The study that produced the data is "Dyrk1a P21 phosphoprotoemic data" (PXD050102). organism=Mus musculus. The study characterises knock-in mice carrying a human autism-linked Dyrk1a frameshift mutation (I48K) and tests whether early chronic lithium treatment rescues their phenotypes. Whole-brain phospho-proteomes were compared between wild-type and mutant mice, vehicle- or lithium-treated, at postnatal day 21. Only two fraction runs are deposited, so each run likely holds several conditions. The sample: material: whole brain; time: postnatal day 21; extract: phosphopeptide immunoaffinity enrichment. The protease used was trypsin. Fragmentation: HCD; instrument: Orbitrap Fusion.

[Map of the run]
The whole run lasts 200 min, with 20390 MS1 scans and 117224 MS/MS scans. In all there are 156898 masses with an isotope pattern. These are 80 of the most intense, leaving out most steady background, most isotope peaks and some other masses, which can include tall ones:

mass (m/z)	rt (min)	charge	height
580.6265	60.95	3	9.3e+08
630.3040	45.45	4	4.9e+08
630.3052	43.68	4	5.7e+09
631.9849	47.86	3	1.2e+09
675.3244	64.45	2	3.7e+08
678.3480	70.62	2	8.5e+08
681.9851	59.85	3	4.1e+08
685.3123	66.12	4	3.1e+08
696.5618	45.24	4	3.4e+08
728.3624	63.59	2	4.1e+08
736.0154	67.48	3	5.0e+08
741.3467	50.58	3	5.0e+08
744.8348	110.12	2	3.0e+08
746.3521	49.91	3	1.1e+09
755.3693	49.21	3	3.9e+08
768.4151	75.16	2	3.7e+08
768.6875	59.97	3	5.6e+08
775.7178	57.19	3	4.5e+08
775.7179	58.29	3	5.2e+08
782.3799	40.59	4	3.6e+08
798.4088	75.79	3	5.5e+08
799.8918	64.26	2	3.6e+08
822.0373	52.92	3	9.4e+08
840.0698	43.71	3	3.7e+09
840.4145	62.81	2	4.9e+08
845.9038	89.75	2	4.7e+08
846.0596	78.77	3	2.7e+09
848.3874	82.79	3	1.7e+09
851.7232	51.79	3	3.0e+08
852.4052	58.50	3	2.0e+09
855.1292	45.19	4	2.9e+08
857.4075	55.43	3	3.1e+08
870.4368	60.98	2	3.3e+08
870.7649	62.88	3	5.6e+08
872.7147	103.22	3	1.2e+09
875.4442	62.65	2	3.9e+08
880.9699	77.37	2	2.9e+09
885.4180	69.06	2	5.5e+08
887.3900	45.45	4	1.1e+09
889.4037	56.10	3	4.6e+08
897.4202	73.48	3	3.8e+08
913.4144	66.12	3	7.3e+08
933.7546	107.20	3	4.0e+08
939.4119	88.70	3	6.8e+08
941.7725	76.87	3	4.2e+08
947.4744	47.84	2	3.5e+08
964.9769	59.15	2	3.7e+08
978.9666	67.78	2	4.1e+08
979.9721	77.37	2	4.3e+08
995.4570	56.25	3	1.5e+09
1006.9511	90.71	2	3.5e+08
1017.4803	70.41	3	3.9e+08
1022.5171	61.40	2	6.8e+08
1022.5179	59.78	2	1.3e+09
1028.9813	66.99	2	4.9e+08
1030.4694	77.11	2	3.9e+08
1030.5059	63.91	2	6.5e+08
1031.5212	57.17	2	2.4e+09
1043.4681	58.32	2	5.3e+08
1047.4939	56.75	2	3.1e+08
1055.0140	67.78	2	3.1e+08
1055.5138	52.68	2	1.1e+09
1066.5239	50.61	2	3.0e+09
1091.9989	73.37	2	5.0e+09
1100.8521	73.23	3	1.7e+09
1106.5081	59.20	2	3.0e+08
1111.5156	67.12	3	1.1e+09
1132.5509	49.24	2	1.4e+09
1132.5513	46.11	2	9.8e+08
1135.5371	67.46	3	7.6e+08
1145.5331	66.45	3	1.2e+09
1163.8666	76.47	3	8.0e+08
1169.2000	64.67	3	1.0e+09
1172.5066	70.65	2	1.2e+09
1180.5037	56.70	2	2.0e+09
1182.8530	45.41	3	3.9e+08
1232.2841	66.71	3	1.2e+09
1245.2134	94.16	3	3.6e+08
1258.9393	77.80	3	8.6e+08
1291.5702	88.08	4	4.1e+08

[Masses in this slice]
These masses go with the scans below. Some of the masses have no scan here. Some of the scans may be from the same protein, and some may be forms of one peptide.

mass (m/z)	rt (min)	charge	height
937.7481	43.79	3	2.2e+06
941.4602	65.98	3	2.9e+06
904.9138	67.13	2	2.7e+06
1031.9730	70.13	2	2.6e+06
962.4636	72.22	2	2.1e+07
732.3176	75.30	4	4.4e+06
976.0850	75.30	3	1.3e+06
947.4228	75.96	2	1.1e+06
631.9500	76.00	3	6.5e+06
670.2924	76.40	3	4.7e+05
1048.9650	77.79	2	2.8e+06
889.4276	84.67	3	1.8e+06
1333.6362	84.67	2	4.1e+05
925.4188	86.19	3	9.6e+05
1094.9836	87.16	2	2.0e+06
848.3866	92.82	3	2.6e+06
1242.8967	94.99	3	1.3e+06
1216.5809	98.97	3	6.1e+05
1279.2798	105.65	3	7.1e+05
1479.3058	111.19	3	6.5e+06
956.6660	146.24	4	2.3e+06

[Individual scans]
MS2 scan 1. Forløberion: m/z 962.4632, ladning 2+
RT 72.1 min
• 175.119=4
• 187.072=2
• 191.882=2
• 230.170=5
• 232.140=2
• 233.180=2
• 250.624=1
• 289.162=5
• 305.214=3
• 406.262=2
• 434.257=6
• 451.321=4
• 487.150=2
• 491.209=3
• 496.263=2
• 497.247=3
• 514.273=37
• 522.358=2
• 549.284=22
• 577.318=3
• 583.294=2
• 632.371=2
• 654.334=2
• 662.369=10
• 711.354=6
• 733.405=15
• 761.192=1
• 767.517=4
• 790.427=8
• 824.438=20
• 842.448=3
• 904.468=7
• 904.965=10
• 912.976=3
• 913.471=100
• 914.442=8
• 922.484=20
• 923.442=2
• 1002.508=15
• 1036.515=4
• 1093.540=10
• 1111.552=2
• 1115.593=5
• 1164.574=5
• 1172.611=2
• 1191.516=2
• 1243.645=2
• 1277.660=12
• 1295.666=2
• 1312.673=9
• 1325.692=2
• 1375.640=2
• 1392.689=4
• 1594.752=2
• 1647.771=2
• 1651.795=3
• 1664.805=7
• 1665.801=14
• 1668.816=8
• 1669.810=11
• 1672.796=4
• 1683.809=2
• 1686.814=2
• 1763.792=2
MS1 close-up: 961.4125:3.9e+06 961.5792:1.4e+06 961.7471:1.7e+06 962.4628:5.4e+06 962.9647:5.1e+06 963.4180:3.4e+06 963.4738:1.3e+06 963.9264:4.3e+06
Peptide candidates:
1. (tmtpro)-EDLAGPDIGAS(ph)PQGGR, 99%
Explained peaks: 175.119 = y1, 232.140 = y2, 289.162 = y3, 514.273 = y5, 1191.516 = y12, 1375.640 = y14, 434.257 = b1, 549.284 = b2, 662.369 = b3, 733.405 = b4, 790.427 = b5, 1002.508 = b7, 1115.593 = b8, 1172.611 = b9, 1243.645 = b10, 497.247 = y5-NH3, 583.294 = y6-H3PO4, 654.334 = y7-H3PO4, 711.354 = y8-H3PO4, 824.438 = y9-H3PO4, 1036.515 = y11-H3PO4, 1093.540 = y12-H3PO4, 1164.574 = y13-H3PO4, 1277.660 = y14-H3PO4, 1392.689 = y15-H3PO4, 1312.673 = b11-H3PO4, 406.262 = a1, 913.471 = prec-H3PO4(2+), 305.214 = intact tag

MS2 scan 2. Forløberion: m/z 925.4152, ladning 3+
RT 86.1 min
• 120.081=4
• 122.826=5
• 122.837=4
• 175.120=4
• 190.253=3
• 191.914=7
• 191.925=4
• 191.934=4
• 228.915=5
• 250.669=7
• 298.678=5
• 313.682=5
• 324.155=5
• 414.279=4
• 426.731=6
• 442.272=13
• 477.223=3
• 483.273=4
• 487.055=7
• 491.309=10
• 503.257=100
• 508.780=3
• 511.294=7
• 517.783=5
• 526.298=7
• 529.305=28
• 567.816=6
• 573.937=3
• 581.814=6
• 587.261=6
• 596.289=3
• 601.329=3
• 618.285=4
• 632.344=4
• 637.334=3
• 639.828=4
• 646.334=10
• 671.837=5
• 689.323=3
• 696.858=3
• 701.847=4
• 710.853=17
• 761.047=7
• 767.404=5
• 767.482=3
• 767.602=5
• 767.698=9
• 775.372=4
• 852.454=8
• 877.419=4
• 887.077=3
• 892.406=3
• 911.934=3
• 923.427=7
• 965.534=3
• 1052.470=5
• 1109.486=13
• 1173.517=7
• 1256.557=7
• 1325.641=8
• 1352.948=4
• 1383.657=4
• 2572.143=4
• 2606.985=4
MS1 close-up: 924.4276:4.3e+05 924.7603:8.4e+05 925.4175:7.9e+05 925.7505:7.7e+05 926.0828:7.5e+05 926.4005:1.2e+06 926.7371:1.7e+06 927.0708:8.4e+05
Peptide candidates:
1. (tmtpro)-HSPPELS(ph)QEEFGESFADPGSSR, 99%
Explained peaks: 175.120 = y1, 503.257 = y5, 618.285 = y6, 689.323 = y7, 923.427 = y9, 1052.470 = y10, 1109.486 = y11, 1256.557 = y12, 442.272 = b1, 529.305 = b2, 313.682 = b3(2+), 852.454 = b5, 426.731 = b5(2+), 965.534 = b6, 483.273 = b6(2+), 511.294 = b2-H2O, 517.783 = b7-H3PO4(2+), 581.814 = b8-H3PO4(2+), 646.334 = b9-H3PO4(2+), 710.853 = b10-H3PO4(2+), 877.419 = b13-H3PO4(2+), 414.279 = a1, 324.155 = internal PPE, 120.081 = imm(F)

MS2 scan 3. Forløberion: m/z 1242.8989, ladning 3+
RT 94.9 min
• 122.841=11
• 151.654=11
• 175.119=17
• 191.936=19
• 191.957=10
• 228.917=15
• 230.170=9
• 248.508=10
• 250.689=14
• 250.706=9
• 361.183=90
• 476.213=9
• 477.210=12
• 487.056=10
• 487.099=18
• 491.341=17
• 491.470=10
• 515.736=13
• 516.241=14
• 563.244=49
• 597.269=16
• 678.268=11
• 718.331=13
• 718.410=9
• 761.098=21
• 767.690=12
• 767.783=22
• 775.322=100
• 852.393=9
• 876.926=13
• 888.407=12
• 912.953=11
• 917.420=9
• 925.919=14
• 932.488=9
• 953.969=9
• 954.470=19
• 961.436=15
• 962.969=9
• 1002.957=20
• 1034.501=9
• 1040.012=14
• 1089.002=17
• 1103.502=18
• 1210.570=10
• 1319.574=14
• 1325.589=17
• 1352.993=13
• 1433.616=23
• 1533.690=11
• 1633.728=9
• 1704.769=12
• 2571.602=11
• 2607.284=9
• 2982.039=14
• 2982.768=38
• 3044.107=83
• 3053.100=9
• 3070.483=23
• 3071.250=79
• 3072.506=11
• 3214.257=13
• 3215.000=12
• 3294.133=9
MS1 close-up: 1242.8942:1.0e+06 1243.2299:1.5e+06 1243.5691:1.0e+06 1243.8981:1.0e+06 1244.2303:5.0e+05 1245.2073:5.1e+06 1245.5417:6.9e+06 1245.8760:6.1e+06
Peptide candidates:
1. (tmtpro)-T(ph)RSWDYIEGQTEATATVNSESQIPDSN(deam)GER, 90%
Explained peaks: 175.119 = y1, 361.183 = y3, 476.213 = y4, 563.244 = y5, 678.268 = y6, 775.322 = y7, 888.407 = y8, 1103.502 = y10, 1319.574 = y12, 1433.616 = y13, 1633.728 = y15, 1704.769 = y16, 515.736 = b5(2+), 597.269 = b6(2+), 718.331 = b8(2+), 925.919 = b12(2+), 961.436 = b13(2+), 932.488 = b5-H3PO4, 852.393 = b11-H2O(2+), 876.926 = b12-H3PO4(2+), 962.969 = b14-H3PO4(2+), 1002.957 = b14-H2O(2+), 1089.002 = b16-H2O(2+), 516.241 = b5(2+)+i

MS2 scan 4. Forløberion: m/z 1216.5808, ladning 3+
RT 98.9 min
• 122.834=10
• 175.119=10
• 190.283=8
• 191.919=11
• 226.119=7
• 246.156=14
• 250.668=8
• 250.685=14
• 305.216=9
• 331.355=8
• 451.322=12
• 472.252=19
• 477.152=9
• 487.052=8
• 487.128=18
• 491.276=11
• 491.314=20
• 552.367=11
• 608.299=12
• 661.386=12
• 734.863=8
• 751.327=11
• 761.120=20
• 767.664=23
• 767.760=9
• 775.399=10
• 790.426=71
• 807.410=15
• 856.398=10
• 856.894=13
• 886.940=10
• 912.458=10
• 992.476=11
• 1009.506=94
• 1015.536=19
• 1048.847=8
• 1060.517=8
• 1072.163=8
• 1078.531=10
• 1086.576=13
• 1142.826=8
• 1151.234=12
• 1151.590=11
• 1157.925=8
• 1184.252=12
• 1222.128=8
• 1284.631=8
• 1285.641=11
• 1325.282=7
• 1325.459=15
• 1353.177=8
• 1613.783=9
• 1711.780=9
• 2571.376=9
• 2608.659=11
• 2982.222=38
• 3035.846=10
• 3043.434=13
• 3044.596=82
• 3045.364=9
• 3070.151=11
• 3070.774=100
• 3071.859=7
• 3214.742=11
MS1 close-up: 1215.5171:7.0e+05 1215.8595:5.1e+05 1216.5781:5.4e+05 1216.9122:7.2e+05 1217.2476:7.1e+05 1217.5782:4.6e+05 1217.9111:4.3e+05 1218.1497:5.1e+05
Peptide candidates:
1. (tmtpro)-GEGLEPQAES(ph)PSVLGTPISTHS(ph)PPSQQPEAR, 75%
2. (tmtpro)-GEGLEPQAESPS(ph)VLGTPISTHS(ph)PPSQQPEAR, 15%
3. (tmtpro)-GEGLEPQAESPSVLGT(ph)PISTHS(ph)PPSQQPEAR, 10%
The site of the modification is ambiguous.
Explained peaks, assuming the first: 175.119 = y1, 246.156 = y2, 472.252 = y4, 912.458 = y8, 1009.506 = y9, 751.327 = y13(2+), 1711.780 = y15, 856.398 = y15(2+), 491.276 = b2, 661.386 = b4, 790.426 = b5, 1015.536 = b7, 1086.576 = b8, 992.476 = y9-NH3, 1078.531 = y10-H3PO4, 608.299 = y11-H3PO4(2+), 807.410 = y15-H3PO4(2+), 1284.631 = b10-H3PO4, 305.216 = intact tag, 856.894 = y15(2+)+i, 1285.641 = b10-H3PO4+i

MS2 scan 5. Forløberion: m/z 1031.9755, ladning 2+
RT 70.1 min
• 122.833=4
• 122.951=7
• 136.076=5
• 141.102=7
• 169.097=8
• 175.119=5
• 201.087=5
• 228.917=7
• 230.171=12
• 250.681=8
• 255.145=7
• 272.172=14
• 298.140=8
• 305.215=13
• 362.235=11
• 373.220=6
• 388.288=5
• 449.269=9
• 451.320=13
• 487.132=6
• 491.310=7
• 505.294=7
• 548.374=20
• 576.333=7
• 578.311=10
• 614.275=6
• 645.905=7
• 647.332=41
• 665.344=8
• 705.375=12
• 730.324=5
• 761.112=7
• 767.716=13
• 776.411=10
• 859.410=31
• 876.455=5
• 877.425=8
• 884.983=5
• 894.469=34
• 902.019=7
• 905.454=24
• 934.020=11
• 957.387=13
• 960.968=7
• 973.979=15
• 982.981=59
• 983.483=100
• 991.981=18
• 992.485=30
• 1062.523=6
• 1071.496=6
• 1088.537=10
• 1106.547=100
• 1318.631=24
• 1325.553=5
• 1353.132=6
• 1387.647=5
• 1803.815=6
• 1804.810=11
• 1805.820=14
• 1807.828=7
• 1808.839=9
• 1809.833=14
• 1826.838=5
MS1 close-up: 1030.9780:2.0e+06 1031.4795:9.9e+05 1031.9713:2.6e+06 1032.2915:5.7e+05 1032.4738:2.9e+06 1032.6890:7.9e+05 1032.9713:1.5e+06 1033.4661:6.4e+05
Peptide candidates:
1. (tmtpro)-GSES(ph)PDPDSSYALTPR, 99%
Explained peaks: 175.119 = y1, 272.172 = y2, 373.220 = y3, 894.469 = y8, 1106.547 = y10, 1318.631 = y12, 362.235 = b1, 449.269 = b2, 578.311 = b3, 957.387 = b6, 255.145 = y2-NH3, 876.455 = y8-H2O, 1088.537 = y10-H2O, 1387.647 = y13-H3PO4, 647.332 = b4-H3PO4, 859.410 = b6-H3PO4, 1071.496 = b8-H3PO4, 982.981 = prec-H3PO4(2+), 136.076 = imm(Y), 305.215 = intact tag, 983.483 = prec-H3PO4(2+)+i

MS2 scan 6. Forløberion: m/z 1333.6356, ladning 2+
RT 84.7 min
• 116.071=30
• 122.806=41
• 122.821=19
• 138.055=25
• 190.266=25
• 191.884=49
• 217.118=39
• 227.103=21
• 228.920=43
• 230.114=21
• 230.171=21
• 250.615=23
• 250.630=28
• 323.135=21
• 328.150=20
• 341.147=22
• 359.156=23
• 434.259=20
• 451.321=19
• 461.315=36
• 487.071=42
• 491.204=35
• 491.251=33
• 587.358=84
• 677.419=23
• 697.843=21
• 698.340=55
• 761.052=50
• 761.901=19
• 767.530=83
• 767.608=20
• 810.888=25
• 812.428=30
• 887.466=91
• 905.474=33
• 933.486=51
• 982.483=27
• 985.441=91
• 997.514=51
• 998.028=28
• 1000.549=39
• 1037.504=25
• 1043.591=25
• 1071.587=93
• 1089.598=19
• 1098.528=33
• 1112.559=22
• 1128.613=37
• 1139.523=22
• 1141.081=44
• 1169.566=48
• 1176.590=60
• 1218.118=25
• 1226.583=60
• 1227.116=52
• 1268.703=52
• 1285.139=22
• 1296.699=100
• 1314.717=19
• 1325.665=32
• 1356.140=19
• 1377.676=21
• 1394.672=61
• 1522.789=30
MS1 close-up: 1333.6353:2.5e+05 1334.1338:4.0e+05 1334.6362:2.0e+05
Peptide candidates:
1. (tmtpro)-RGS(ph)GQDLAGPAPETLEQTEGATP, 99%
Explained peaks: 116.071 = y1, 217.118 = y2, 461.315 = b1, 985.441 = b6, 1098.528 = b7, 1169.566 = b8, 1226.583 = b9, 1394.672 = b11, 697.843 = b11(2+), 810.888 = b13(2+), 982.483 = b16(2+), 587.358 = b3-H3PO4, 887.466 = b6-H3PO4, 1000.549 = b7-H3PO4, 1071.587 = b8-H3PO4, 1128.613 = b9-H3PO4, 1296.699 = b11-H3PO4, 1522.789 = b13-H3PO4, 761.901 = b13-H3PO4(2+), 812.428 = b14-H3PO4(2+), 933.486 = b16-H3PO4(2+), 997.514 = b17-H3PO4(2+), 1037.504 = b17-H2O(2+), 1112.559 = b19-H3PO4(2+), 1141.081 = b20-H3PO4(2+), 1176.590 = b21-H3PO4(2+), 1227.116 = b22-H3PO4(2+), 227.103 = internal PE, 230.114 = internal QT, 328.150 = internal PET, 341.147 = internal EQT-H2O, 359.156 = internal EQT, 698.340 = internal PETLEQ

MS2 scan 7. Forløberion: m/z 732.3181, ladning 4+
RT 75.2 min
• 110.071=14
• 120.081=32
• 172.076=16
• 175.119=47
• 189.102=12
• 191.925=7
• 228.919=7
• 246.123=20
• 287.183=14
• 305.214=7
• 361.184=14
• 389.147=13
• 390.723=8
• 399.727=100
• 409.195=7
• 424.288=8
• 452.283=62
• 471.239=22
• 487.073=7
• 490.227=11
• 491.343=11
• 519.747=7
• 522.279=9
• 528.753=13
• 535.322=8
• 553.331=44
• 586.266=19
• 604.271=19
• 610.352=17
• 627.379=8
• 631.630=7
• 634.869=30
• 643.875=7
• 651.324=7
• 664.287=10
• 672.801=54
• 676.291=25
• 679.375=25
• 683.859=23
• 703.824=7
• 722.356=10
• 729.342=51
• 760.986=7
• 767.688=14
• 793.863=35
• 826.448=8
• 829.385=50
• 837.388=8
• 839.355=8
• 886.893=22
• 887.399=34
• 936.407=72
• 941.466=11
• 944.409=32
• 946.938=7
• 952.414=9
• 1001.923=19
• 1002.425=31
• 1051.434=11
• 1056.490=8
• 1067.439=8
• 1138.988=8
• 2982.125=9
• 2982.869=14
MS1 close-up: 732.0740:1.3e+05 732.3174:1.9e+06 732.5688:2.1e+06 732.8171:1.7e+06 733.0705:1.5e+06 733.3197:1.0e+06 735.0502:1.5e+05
Peptide candidates:
1. (tmtpro)-FTGS(ph)FDDDAEIHRDPYGEEADR, 99%
Explained peaks: 175.119 = y1, 361.184 = y3, 490.227 = y4, 676.291 = y6, 839.355 = y7, 936.407 = y8, 1051.434 = y9, 604.271 = y10(2+), 672.801 = y11(2+), 729.342 = y12(2+), 793.863 = y13(2+), 829.385 = y14(2+), 886.893 = y15(2+), 944.409 = y16(2+), 1001.923 = y17(2+), 452.283 = b1, 553.331 = b2, 610.352 = b3, 664.287 = b14(3+), 535.322 = b2-H2O, 679.375 = b4-H3PO4, 826.448 = b5-H3PO4, 941.466 = b6-H3PO4, 1056.490 = b7-H3PO4, 946.938 = b14-H3PO4(2+), 424.288 = a1, 409.195 = internal HRD, 522.279 = internal IHRD, 110.071 = imm(H), 120.081 = imm(F), 305.214 = intact tag, 887.399 = y15(2+)+i, 1002.425 = y17(2+)+i

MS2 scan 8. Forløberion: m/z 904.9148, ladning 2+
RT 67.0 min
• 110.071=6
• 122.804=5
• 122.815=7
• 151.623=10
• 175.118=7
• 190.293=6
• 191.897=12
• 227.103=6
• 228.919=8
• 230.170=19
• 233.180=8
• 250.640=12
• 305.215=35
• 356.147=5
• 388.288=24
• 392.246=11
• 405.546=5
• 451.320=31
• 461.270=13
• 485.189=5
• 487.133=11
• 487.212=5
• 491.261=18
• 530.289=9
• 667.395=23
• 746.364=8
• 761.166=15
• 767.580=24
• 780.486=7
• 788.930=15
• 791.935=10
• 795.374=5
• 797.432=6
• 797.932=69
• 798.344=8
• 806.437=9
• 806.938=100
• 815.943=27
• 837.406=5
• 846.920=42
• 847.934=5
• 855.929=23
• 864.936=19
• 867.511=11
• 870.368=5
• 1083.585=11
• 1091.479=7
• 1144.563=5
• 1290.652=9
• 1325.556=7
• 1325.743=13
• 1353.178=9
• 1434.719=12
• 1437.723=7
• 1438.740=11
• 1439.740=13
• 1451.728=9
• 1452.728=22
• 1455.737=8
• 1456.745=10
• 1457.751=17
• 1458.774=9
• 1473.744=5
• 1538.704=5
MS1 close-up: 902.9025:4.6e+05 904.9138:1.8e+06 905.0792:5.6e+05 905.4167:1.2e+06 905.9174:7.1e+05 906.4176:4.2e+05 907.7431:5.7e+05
Peptide candidates:
1. (tmtpro)-SS(ph)S(ph)SESLSEK(tmtpro), 75%
2. (tmtpro)-SS(ph)SS(ph)ESLSEK(tmtpro), 5%
The site of the modification is ambiguous.
Explained peaks, assuming the first: 451.320 = y1, 667.395 = y3, 780.486 = y4, 867.511 = y5, 1083.585 = y7, 392.246 = b1, 461.270 = b2-H3PO4, 855.929 = prec-H3PO4(2+), 305.215 = intact tag

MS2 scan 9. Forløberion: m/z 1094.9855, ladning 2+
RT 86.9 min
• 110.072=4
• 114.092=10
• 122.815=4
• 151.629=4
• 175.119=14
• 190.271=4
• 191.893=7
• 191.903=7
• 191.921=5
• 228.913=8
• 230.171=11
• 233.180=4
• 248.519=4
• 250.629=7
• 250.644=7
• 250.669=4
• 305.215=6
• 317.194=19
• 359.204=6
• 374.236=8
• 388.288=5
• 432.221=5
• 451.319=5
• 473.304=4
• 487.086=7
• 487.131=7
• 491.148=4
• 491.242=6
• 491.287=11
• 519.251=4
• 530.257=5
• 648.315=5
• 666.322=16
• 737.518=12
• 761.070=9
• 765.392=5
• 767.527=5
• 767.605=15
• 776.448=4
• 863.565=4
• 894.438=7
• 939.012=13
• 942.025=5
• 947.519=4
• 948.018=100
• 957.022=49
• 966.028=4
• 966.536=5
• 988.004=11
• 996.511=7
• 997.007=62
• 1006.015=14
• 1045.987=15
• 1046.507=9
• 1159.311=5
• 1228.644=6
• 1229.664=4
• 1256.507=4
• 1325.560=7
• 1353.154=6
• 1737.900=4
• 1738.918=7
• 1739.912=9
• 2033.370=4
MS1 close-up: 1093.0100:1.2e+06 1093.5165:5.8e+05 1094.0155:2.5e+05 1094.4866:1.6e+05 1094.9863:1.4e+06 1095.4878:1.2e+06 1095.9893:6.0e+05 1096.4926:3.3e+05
Peptide candidates:
1. (tmtpro)-K(tmtpro)GS(ph)S(ph)S(ph)EVFSDAAR, 98%
Explained peaks: 175.119 = y1, 317.194 = y3, 432.221 = y4, 519.251 = y5, 666.322 = y6, 765.392 = y7, 894.438 = y8, 737.518 = b1, 648.315 = y6-H2O, 863.565 = b3-H3PO4, 1045.987 = prec-H3PO4(2+), 305.215 = intact tag

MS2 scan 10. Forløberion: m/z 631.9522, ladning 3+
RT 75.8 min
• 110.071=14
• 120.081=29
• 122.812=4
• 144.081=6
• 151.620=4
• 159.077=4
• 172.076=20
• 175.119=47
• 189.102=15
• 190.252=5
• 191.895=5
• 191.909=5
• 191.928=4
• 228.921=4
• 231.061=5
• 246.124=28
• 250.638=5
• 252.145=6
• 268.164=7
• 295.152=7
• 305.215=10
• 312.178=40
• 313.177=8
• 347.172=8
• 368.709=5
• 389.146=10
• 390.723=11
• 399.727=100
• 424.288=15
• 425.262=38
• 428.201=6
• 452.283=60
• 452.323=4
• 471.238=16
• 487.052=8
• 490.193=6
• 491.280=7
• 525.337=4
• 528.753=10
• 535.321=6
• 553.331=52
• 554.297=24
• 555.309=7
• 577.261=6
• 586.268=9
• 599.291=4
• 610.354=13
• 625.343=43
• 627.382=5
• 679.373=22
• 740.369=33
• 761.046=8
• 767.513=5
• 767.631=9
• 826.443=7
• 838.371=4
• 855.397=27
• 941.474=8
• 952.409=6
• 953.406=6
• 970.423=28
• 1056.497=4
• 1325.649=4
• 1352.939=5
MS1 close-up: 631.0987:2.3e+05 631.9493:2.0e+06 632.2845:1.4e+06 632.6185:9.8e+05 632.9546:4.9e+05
Relative to scan 7, the neutral mass is about 1032.41 Da lighter. Recurring here: that scan's b1, b2, b3 and y1. Moved by the same mass, divided by the ion's charge: that scan's y14(2+) to 313.177 (y5(2+) here), y16(2+) to 428.201 (y7(2+) here).
Peptide candidates:
1. (tmtpro)-FTGS(ph)FDDDAEIHR, 99%
Explained peaks: 175.119 = y1, 312.178 = y2, 425.262 = y3, 625.343 = y5, 313.177 = y5(2+), 740.369 = y6, 855.397 = y7, 428.201 = y7(2+), 970.423 = y8, 452.283 = b1, 553.331 = b2, 610.354 = b3, 295.152 = y2-NH3, 838.371 = y7-NH3, 952.409 = y8-H2O, 535.321 = b2-H2O, 679.373 = b4-H3PO4, 826.443 = b5-H3PO4, 941.474 = b6-H3PO4, 1056.497 = b7-H3PO4, 424.288 = a1, 525.337 = a2, 599.291 = prec-H3PO4(3+), 159.077 = internal TG, 231.061 = internal DD, 110.071 = imm(H), 120.081 = imm(F), 305.215 = intact tag, 953.406 = y8-H2O+i

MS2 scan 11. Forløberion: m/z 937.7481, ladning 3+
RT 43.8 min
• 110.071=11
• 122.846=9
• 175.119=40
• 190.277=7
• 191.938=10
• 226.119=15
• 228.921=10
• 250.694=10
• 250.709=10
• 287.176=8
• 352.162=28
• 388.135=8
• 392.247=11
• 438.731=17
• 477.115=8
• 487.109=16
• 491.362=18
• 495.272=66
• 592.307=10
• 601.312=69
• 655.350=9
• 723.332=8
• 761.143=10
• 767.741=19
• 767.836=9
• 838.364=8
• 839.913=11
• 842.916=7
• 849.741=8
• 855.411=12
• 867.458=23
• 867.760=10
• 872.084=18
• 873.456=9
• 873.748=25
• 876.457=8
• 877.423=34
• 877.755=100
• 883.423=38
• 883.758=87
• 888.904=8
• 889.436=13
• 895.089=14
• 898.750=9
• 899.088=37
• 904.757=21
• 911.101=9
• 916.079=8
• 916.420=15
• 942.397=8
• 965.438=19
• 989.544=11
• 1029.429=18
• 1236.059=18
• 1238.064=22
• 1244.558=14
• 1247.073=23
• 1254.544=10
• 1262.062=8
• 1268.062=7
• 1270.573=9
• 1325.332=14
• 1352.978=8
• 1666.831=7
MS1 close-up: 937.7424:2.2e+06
Peptide candidates: unknown

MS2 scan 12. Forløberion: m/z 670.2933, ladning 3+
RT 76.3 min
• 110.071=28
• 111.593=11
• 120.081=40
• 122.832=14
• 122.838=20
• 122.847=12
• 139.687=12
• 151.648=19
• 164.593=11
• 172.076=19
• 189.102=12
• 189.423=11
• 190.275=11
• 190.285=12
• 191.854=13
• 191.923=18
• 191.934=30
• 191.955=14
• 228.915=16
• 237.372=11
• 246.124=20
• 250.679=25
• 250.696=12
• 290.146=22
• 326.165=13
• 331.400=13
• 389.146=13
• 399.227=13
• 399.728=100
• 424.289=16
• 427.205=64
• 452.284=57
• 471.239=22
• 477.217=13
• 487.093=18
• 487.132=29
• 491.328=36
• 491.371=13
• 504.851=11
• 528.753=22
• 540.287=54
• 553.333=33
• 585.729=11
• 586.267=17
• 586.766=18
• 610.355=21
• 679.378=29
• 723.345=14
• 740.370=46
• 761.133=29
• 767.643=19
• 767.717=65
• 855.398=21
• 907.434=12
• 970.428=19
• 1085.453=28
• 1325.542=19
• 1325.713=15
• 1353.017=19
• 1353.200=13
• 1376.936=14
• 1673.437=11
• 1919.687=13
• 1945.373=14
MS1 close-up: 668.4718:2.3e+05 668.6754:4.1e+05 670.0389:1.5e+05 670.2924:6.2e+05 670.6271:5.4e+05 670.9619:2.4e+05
Compared with scan 10, this peptide measures about 115.02 Da heavier. The peaks in common include scan 10's b1, b2 and b3. Shifted by that mass: that scan's y1 to 290.146 (y2 here), y2 to 427.205 (y3 here), y3 to 540.287 (y4 here), y5 to 740.370 (y6 here), y6 to 855.398 (y7 here).
Peptide candidates:
1. (tmtpro)-FTGS(ph)FDDDAEIHRD, 99%
Explained peaks: 290.146 = y2, 427.205 = y3, 540.287 = y4, 740.370 = y6, 855.398 = y7, 970.428 = y8, 1085.453 = y9, 452.284 = b1, 553.333 = b2, 610.355 = b3, 326.165 = y5-H2O(2+), 723.345 = y6-NH3, 679.378 = b4-H3PO4, 424.289 = a1, 110.071 = imm(H), 120.081 = imm(F)

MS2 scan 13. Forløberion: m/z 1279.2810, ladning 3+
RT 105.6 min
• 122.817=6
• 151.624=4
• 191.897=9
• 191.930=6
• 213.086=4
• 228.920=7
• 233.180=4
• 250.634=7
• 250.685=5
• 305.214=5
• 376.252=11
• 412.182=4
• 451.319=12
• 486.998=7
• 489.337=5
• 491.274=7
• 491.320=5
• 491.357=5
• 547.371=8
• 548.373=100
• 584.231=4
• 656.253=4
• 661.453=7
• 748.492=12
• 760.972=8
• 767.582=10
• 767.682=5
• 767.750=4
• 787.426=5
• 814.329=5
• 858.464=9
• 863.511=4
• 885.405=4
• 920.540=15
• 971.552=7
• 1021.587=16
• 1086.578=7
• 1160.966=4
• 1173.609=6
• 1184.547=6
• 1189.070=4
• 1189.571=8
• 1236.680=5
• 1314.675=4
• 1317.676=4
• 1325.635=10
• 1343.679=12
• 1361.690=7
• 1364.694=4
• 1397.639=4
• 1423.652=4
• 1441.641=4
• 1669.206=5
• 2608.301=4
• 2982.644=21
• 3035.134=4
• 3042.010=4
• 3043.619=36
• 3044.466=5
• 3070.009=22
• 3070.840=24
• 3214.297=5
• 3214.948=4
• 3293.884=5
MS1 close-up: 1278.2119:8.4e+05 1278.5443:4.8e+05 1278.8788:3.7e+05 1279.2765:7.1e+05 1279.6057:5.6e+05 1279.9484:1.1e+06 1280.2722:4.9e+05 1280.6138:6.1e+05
Peptide candidates:
1. (tmtpro)-AIS(ph)NDALDSSTPGSEGSSPDAQEDVTGDSLPK(tmtpro), 90%
Explained peaks: 451.319 = y1, 548.373 = y2, 661.453 = y3, 748.492 = y4, 863.511 = y5, 920.540 = y6, 1021.587 = y7, 1189.070 = y21(2+), 376.252 = b1, 489.337 = b2, 885.405 = b5, 1184.547 = b8, 787.426 = b5-H3PO4, 858.464 = b6-H3PO4, 971.552 = b7-H3PO4, 1086.578 = b8-H3PO4, 1173.609 = b9-H3PO4, 1361.690 = b11-H3PO4, 1441.641 = b11-H2O, 213.086 = internal PD, 412.182 = internal PDAQ, 656.253 = internal PDAQED, 305.214 = intact tag, 1189.571 = y21(2+)+i

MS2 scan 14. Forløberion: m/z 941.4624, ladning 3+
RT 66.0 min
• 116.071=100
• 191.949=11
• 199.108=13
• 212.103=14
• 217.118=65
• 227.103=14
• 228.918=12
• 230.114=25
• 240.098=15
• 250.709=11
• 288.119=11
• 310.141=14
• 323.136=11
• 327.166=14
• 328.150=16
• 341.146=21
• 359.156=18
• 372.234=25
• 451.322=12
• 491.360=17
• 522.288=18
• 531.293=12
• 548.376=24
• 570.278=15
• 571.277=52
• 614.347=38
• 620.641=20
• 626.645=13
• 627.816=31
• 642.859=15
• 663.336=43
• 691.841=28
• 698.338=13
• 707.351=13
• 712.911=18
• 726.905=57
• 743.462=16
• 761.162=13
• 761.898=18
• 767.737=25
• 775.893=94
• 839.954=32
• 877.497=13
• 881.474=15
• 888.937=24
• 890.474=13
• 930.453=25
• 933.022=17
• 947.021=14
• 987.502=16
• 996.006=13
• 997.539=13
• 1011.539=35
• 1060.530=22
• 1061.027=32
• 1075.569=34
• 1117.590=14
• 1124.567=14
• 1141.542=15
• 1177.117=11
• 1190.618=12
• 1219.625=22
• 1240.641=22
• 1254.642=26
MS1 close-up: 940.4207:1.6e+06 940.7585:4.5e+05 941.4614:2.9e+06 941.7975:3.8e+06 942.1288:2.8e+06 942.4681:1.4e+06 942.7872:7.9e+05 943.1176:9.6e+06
Compared with scan 6, this peptide measures about 156.11 Da heavier. The peaks in common include scan 6's y1 and y2. Moved by the same mass, divided by the ion's charge: that scan's b6 to 1141.542 (b7 here), b7 to 1254.642 (b8 here), b11(2+) to 775.893 (b12(2+) here), b13(2+) to 888.937 (b14(2+) here), b16(2+) to 1060.530 (b17(2+) here).
Peptide candidates:
1. (tmtpro)-RRGS(ph)GQDLAGPAPETLEQTEGATP, 99%
Explained peaks: 116.071 = y1, 217.118 = y2, 1141.542 = b7, 571.277 = b7(2+), 1254.642 = b8, 627.816 = b8(2+), 663.336 = b9(2+), 691.841 = b10(2+), 775.893 = b12(2+), 888.937 = b14(2+), 996.006 = b16(2+), 1060.530 = b17(2+), 1124.567 = b18(2+), 199.108 = y2-H2O, 327.166 = y4-H2O, 743.462 = b4-H3PO4, 372.234 = b4-H3PO4(2+), 522.288 = b7-H3PO4(2+), 614.347 = b9-H3PO4(2+), 642.859 = b10-H3PO4(2+), 726.905 = b12-H3PO4(2+), 839.954 = b14-H3PO4(2+), 890.474 = b15-H3PO4(2+), 930.453 = b15-H2O(2+), 947.021 = b16-H3PO4(2+), 987.502 = b16-NH3(2+), 1011.539 = b17-H3PO4(2+), 1075.569 = b18-H3PO4(2+), 1190.618 = b20-H3PO4(2+), 212.103 = internal QT-H2O, 227.103 = internal PE, 230.114 = internal QT, 288.119 = internal TEG, 310.141 = internal PET-H2O, 328.150 = internal PET, 341.146 = internal EQT-H2O, 359.156 = internal EQT, 570.278 = internal PETLE, 698.338 = internal PETLEQ, 1061.027 = b17(2+)+i

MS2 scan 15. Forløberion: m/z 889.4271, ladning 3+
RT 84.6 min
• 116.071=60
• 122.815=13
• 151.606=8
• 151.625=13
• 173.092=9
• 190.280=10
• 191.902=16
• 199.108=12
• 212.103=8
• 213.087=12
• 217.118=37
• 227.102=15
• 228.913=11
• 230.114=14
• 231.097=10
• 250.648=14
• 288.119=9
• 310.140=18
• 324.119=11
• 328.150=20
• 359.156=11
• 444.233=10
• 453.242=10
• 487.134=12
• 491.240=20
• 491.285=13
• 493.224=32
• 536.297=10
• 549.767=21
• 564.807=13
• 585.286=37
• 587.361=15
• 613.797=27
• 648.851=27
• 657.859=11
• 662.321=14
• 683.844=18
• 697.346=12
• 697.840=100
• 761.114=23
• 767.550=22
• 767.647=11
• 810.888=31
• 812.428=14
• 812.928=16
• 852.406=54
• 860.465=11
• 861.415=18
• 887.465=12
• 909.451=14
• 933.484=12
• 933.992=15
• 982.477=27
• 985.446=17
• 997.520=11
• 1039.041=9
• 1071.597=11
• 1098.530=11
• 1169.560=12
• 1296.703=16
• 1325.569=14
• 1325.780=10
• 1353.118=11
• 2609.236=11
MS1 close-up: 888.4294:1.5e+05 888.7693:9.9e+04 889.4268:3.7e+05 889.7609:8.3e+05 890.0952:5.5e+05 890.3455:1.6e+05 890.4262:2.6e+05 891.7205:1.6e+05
Same neutral mass as scan 6, in a different charge state and at about the same time. Recurring here: scan 6's b6, b7, b8, b11(2+), b13(2+), b16(2+), y1 and y2.
Peptide candidates:
1. (tmtpro)-RGS(ph)GQDLAGPAPETLEQTEGATP, 99%
Explained peaks: 116.071 = y1, 217.118 = y2, 985.446 = b6, 493.224 = b6(2+), 1098.530 = b7, 549.767 = b7(2+), 1169.560 = b8, 585.286 = b8(2+), 613.797 = b9(2+), 662.321 = b10(2+), 697.840 = b11(2+), 810.888 = b13(2+), 861.415 = b14(2+), 982.477 = b16(2+), 199.108 = y2-H2O, 587.361 = b3-H3PO4, 852.406 = b5-H2O, 887.465 = b6-H3PO4, 444.233 = b6-H3PO4(2+), 536.297 = b8-H3PO4(2+), 564.807 = b9-H3PO4(2+), 1296.703 = b11-H3PO4, 648.851 = b11-H3PO4(2+), 812.428 = b14-H3PO4(2+), 933.484 = b16-H3PO4(2+), 997.520 = b17-H3PO4(2+), 173.092 = internal AT, 212.103 = internal QT-H2O, 213.087 = internal ET-H2O, 227.102 = internal PE, 230.114 = internal QT, 231.097 = internal ET, 288.119 = internal TEG, 310.140 = internal PET-H2O, 328.150 = internal PET, 359.156 = internal EQT, 812.928 = b14-H3PO4(2+)+i, 933.992 = b16-H3PO4(2+)+i

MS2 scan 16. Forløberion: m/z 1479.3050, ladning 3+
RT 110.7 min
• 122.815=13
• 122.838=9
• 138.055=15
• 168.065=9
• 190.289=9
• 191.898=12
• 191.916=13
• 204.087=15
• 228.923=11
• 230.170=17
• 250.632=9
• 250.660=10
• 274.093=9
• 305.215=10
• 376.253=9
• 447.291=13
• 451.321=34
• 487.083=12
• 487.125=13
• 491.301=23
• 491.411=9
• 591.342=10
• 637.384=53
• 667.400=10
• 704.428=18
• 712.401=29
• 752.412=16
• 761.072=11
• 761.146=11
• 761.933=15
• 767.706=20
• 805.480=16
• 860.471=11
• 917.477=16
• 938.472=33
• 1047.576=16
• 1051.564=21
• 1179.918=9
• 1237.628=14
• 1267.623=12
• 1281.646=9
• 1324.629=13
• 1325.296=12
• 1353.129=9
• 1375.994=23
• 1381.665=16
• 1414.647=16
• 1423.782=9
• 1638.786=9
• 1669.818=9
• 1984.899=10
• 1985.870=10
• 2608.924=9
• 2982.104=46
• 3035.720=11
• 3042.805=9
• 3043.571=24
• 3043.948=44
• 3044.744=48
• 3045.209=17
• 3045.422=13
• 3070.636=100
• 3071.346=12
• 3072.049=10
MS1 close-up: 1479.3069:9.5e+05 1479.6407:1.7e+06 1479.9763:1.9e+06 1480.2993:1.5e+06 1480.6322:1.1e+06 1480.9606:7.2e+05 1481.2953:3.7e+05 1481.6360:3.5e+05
Peptide candidates:
1. (tmtpro)-K(tmtpro)LEEGEEVSGS(ph)DIS(ph)GS(ph)EEDDEEGELGEDGEK(tmtpro), 25%
2. (tmtpro)-K(tmtpro)LEEGEEVS(ph)GS(ph)DIS(ph)GSEEDDEEGELGEDGEK(tmtpro), 25%
3. (tmtpro)-K(tmtpro)LEEGEEVS(ph)GS(ph)DISGS(ph)EEDDEEGELGEDGEK(tmtpro), 20%
4. (tmtpro)-K(tmtpro)LEEGEEVS(ph)GSDIS(ph)GS(ph)EEDDEEGELGEDGEK(tmtpro), 15%
The site of the modification is ambiguous.
Explained peaks, assuming the first: 451.321 = y1, 637.384 = y3, 752.412 = y4, 938.472 = y6, 1051.564 = y7, 1237.628 = y9, 1423.782 = b7, 712.401 = b7(2+), 761.933 = b8(2+), 305.215 = intact tag

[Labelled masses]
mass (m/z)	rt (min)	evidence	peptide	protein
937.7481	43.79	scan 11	unknown	-
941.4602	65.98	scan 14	(tmtpro)-RRGS(ph)GQDLAGPAPETLEQTEGATP	Pde7b
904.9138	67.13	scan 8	(tmtpro)-SS(ph)S(ph)SESLSEK(tmtpro) (site uncertain)	Ralgps2
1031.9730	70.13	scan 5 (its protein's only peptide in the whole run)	(tmtpro)-GSES(ph)PDPDSSYALTPR	Mef2c (or a close relative) (rests on one peptide)
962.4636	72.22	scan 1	(tmtpro)-EDLAGPDIGAS(ph)PQGGR	Ralgps2
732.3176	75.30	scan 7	(tmtpro)-FTGS(ph)FDDDAEIHRDPYGEEADR	Sec16a
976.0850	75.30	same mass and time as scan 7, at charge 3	(tmtpro)-FTGS(ph)FDDDAEIHRDPYGEEADR	Sec16a
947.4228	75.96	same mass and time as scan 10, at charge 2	(tmtpro)-FTGS(ph)FDDDAEIHR	Sec16a
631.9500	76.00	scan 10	(tmtpro)-FTGS(ph)FDDDAEIHR	Sec16a
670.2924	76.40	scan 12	(tmtpro)-FTGS(ph)FDDDAEIHRD	Sec16a
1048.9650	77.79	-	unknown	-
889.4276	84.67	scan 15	(tmtpro)-RGS(ph)GQDLAGPAPETLEQTEGATP	Pde7b
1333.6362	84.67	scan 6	(tmtpro)-RGS(ph)GQDLAGPAPETLEQTEGATP	Pde7b
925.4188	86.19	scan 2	(tmtpro)-HSPPELS(ph)QEEFGESFADPGSSR	Sec16a
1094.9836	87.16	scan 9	(tmtpro)-K(tmtpro)GS(ph)S(ph)S(ph)EVFSDAAR	Arhgap21
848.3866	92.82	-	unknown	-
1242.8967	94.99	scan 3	(tmtpro)-T(ph)RSWDYIEGQTEATATVNSESQIPDSN(deam)GER	Arhgap21
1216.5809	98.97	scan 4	(tmtpro)-GEGLEPQAES(ph)PSVLGTPISTHS(ph)PPSQQPEAR (site uncertain)	Arhgap21
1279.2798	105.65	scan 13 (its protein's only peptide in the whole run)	(tmtpro)-AIS(ph)NDALDSSTPGSEGSSPDAQEDVTGDSLPK(tmtpro)	Map9 (rests on one peptide)
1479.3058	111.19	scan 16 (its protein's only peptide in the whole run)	(tmtpro)-K(tmtpro)LEEGEEVSGS(ph)DIS(ph)GS(ph)EEDDEEGELGEDGEK(tmtpro) (site uncertain)	Kif3a (rests on one peptide)
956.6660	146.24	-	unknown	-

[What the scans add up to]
- Scans 1 and 8: 2 peptides of Ras-specific guanine nucleotide-releasing factor RalGPS2 (Ralgps2, Q9ERD6). These scans cover residues 21-30 and 298-313 of its 590 residues.
- Scans 2, 7, 10 and 12: 4 peptides of Protein transport protein Sec16A (Sec16a, E9QAT4). These scans cover residues 1339-1360 and 2057-2078 of its 2357 residues.
- Scans 3, 4 and 9: 3 peptides of Rho GTPase-activating protein 21 (Arhgap21, Q6DFV3). These scans cover residues 488-517, 916-928 and 1855-1885 of its 1945 residues.
- Scans 6, 14 and 15: 2 peptides of 3',5'-cyclic-AMP phosphodiesterase 7B (Pde7b, Q9QXQ1). These scans cover residues 423-446 of its 446 residues.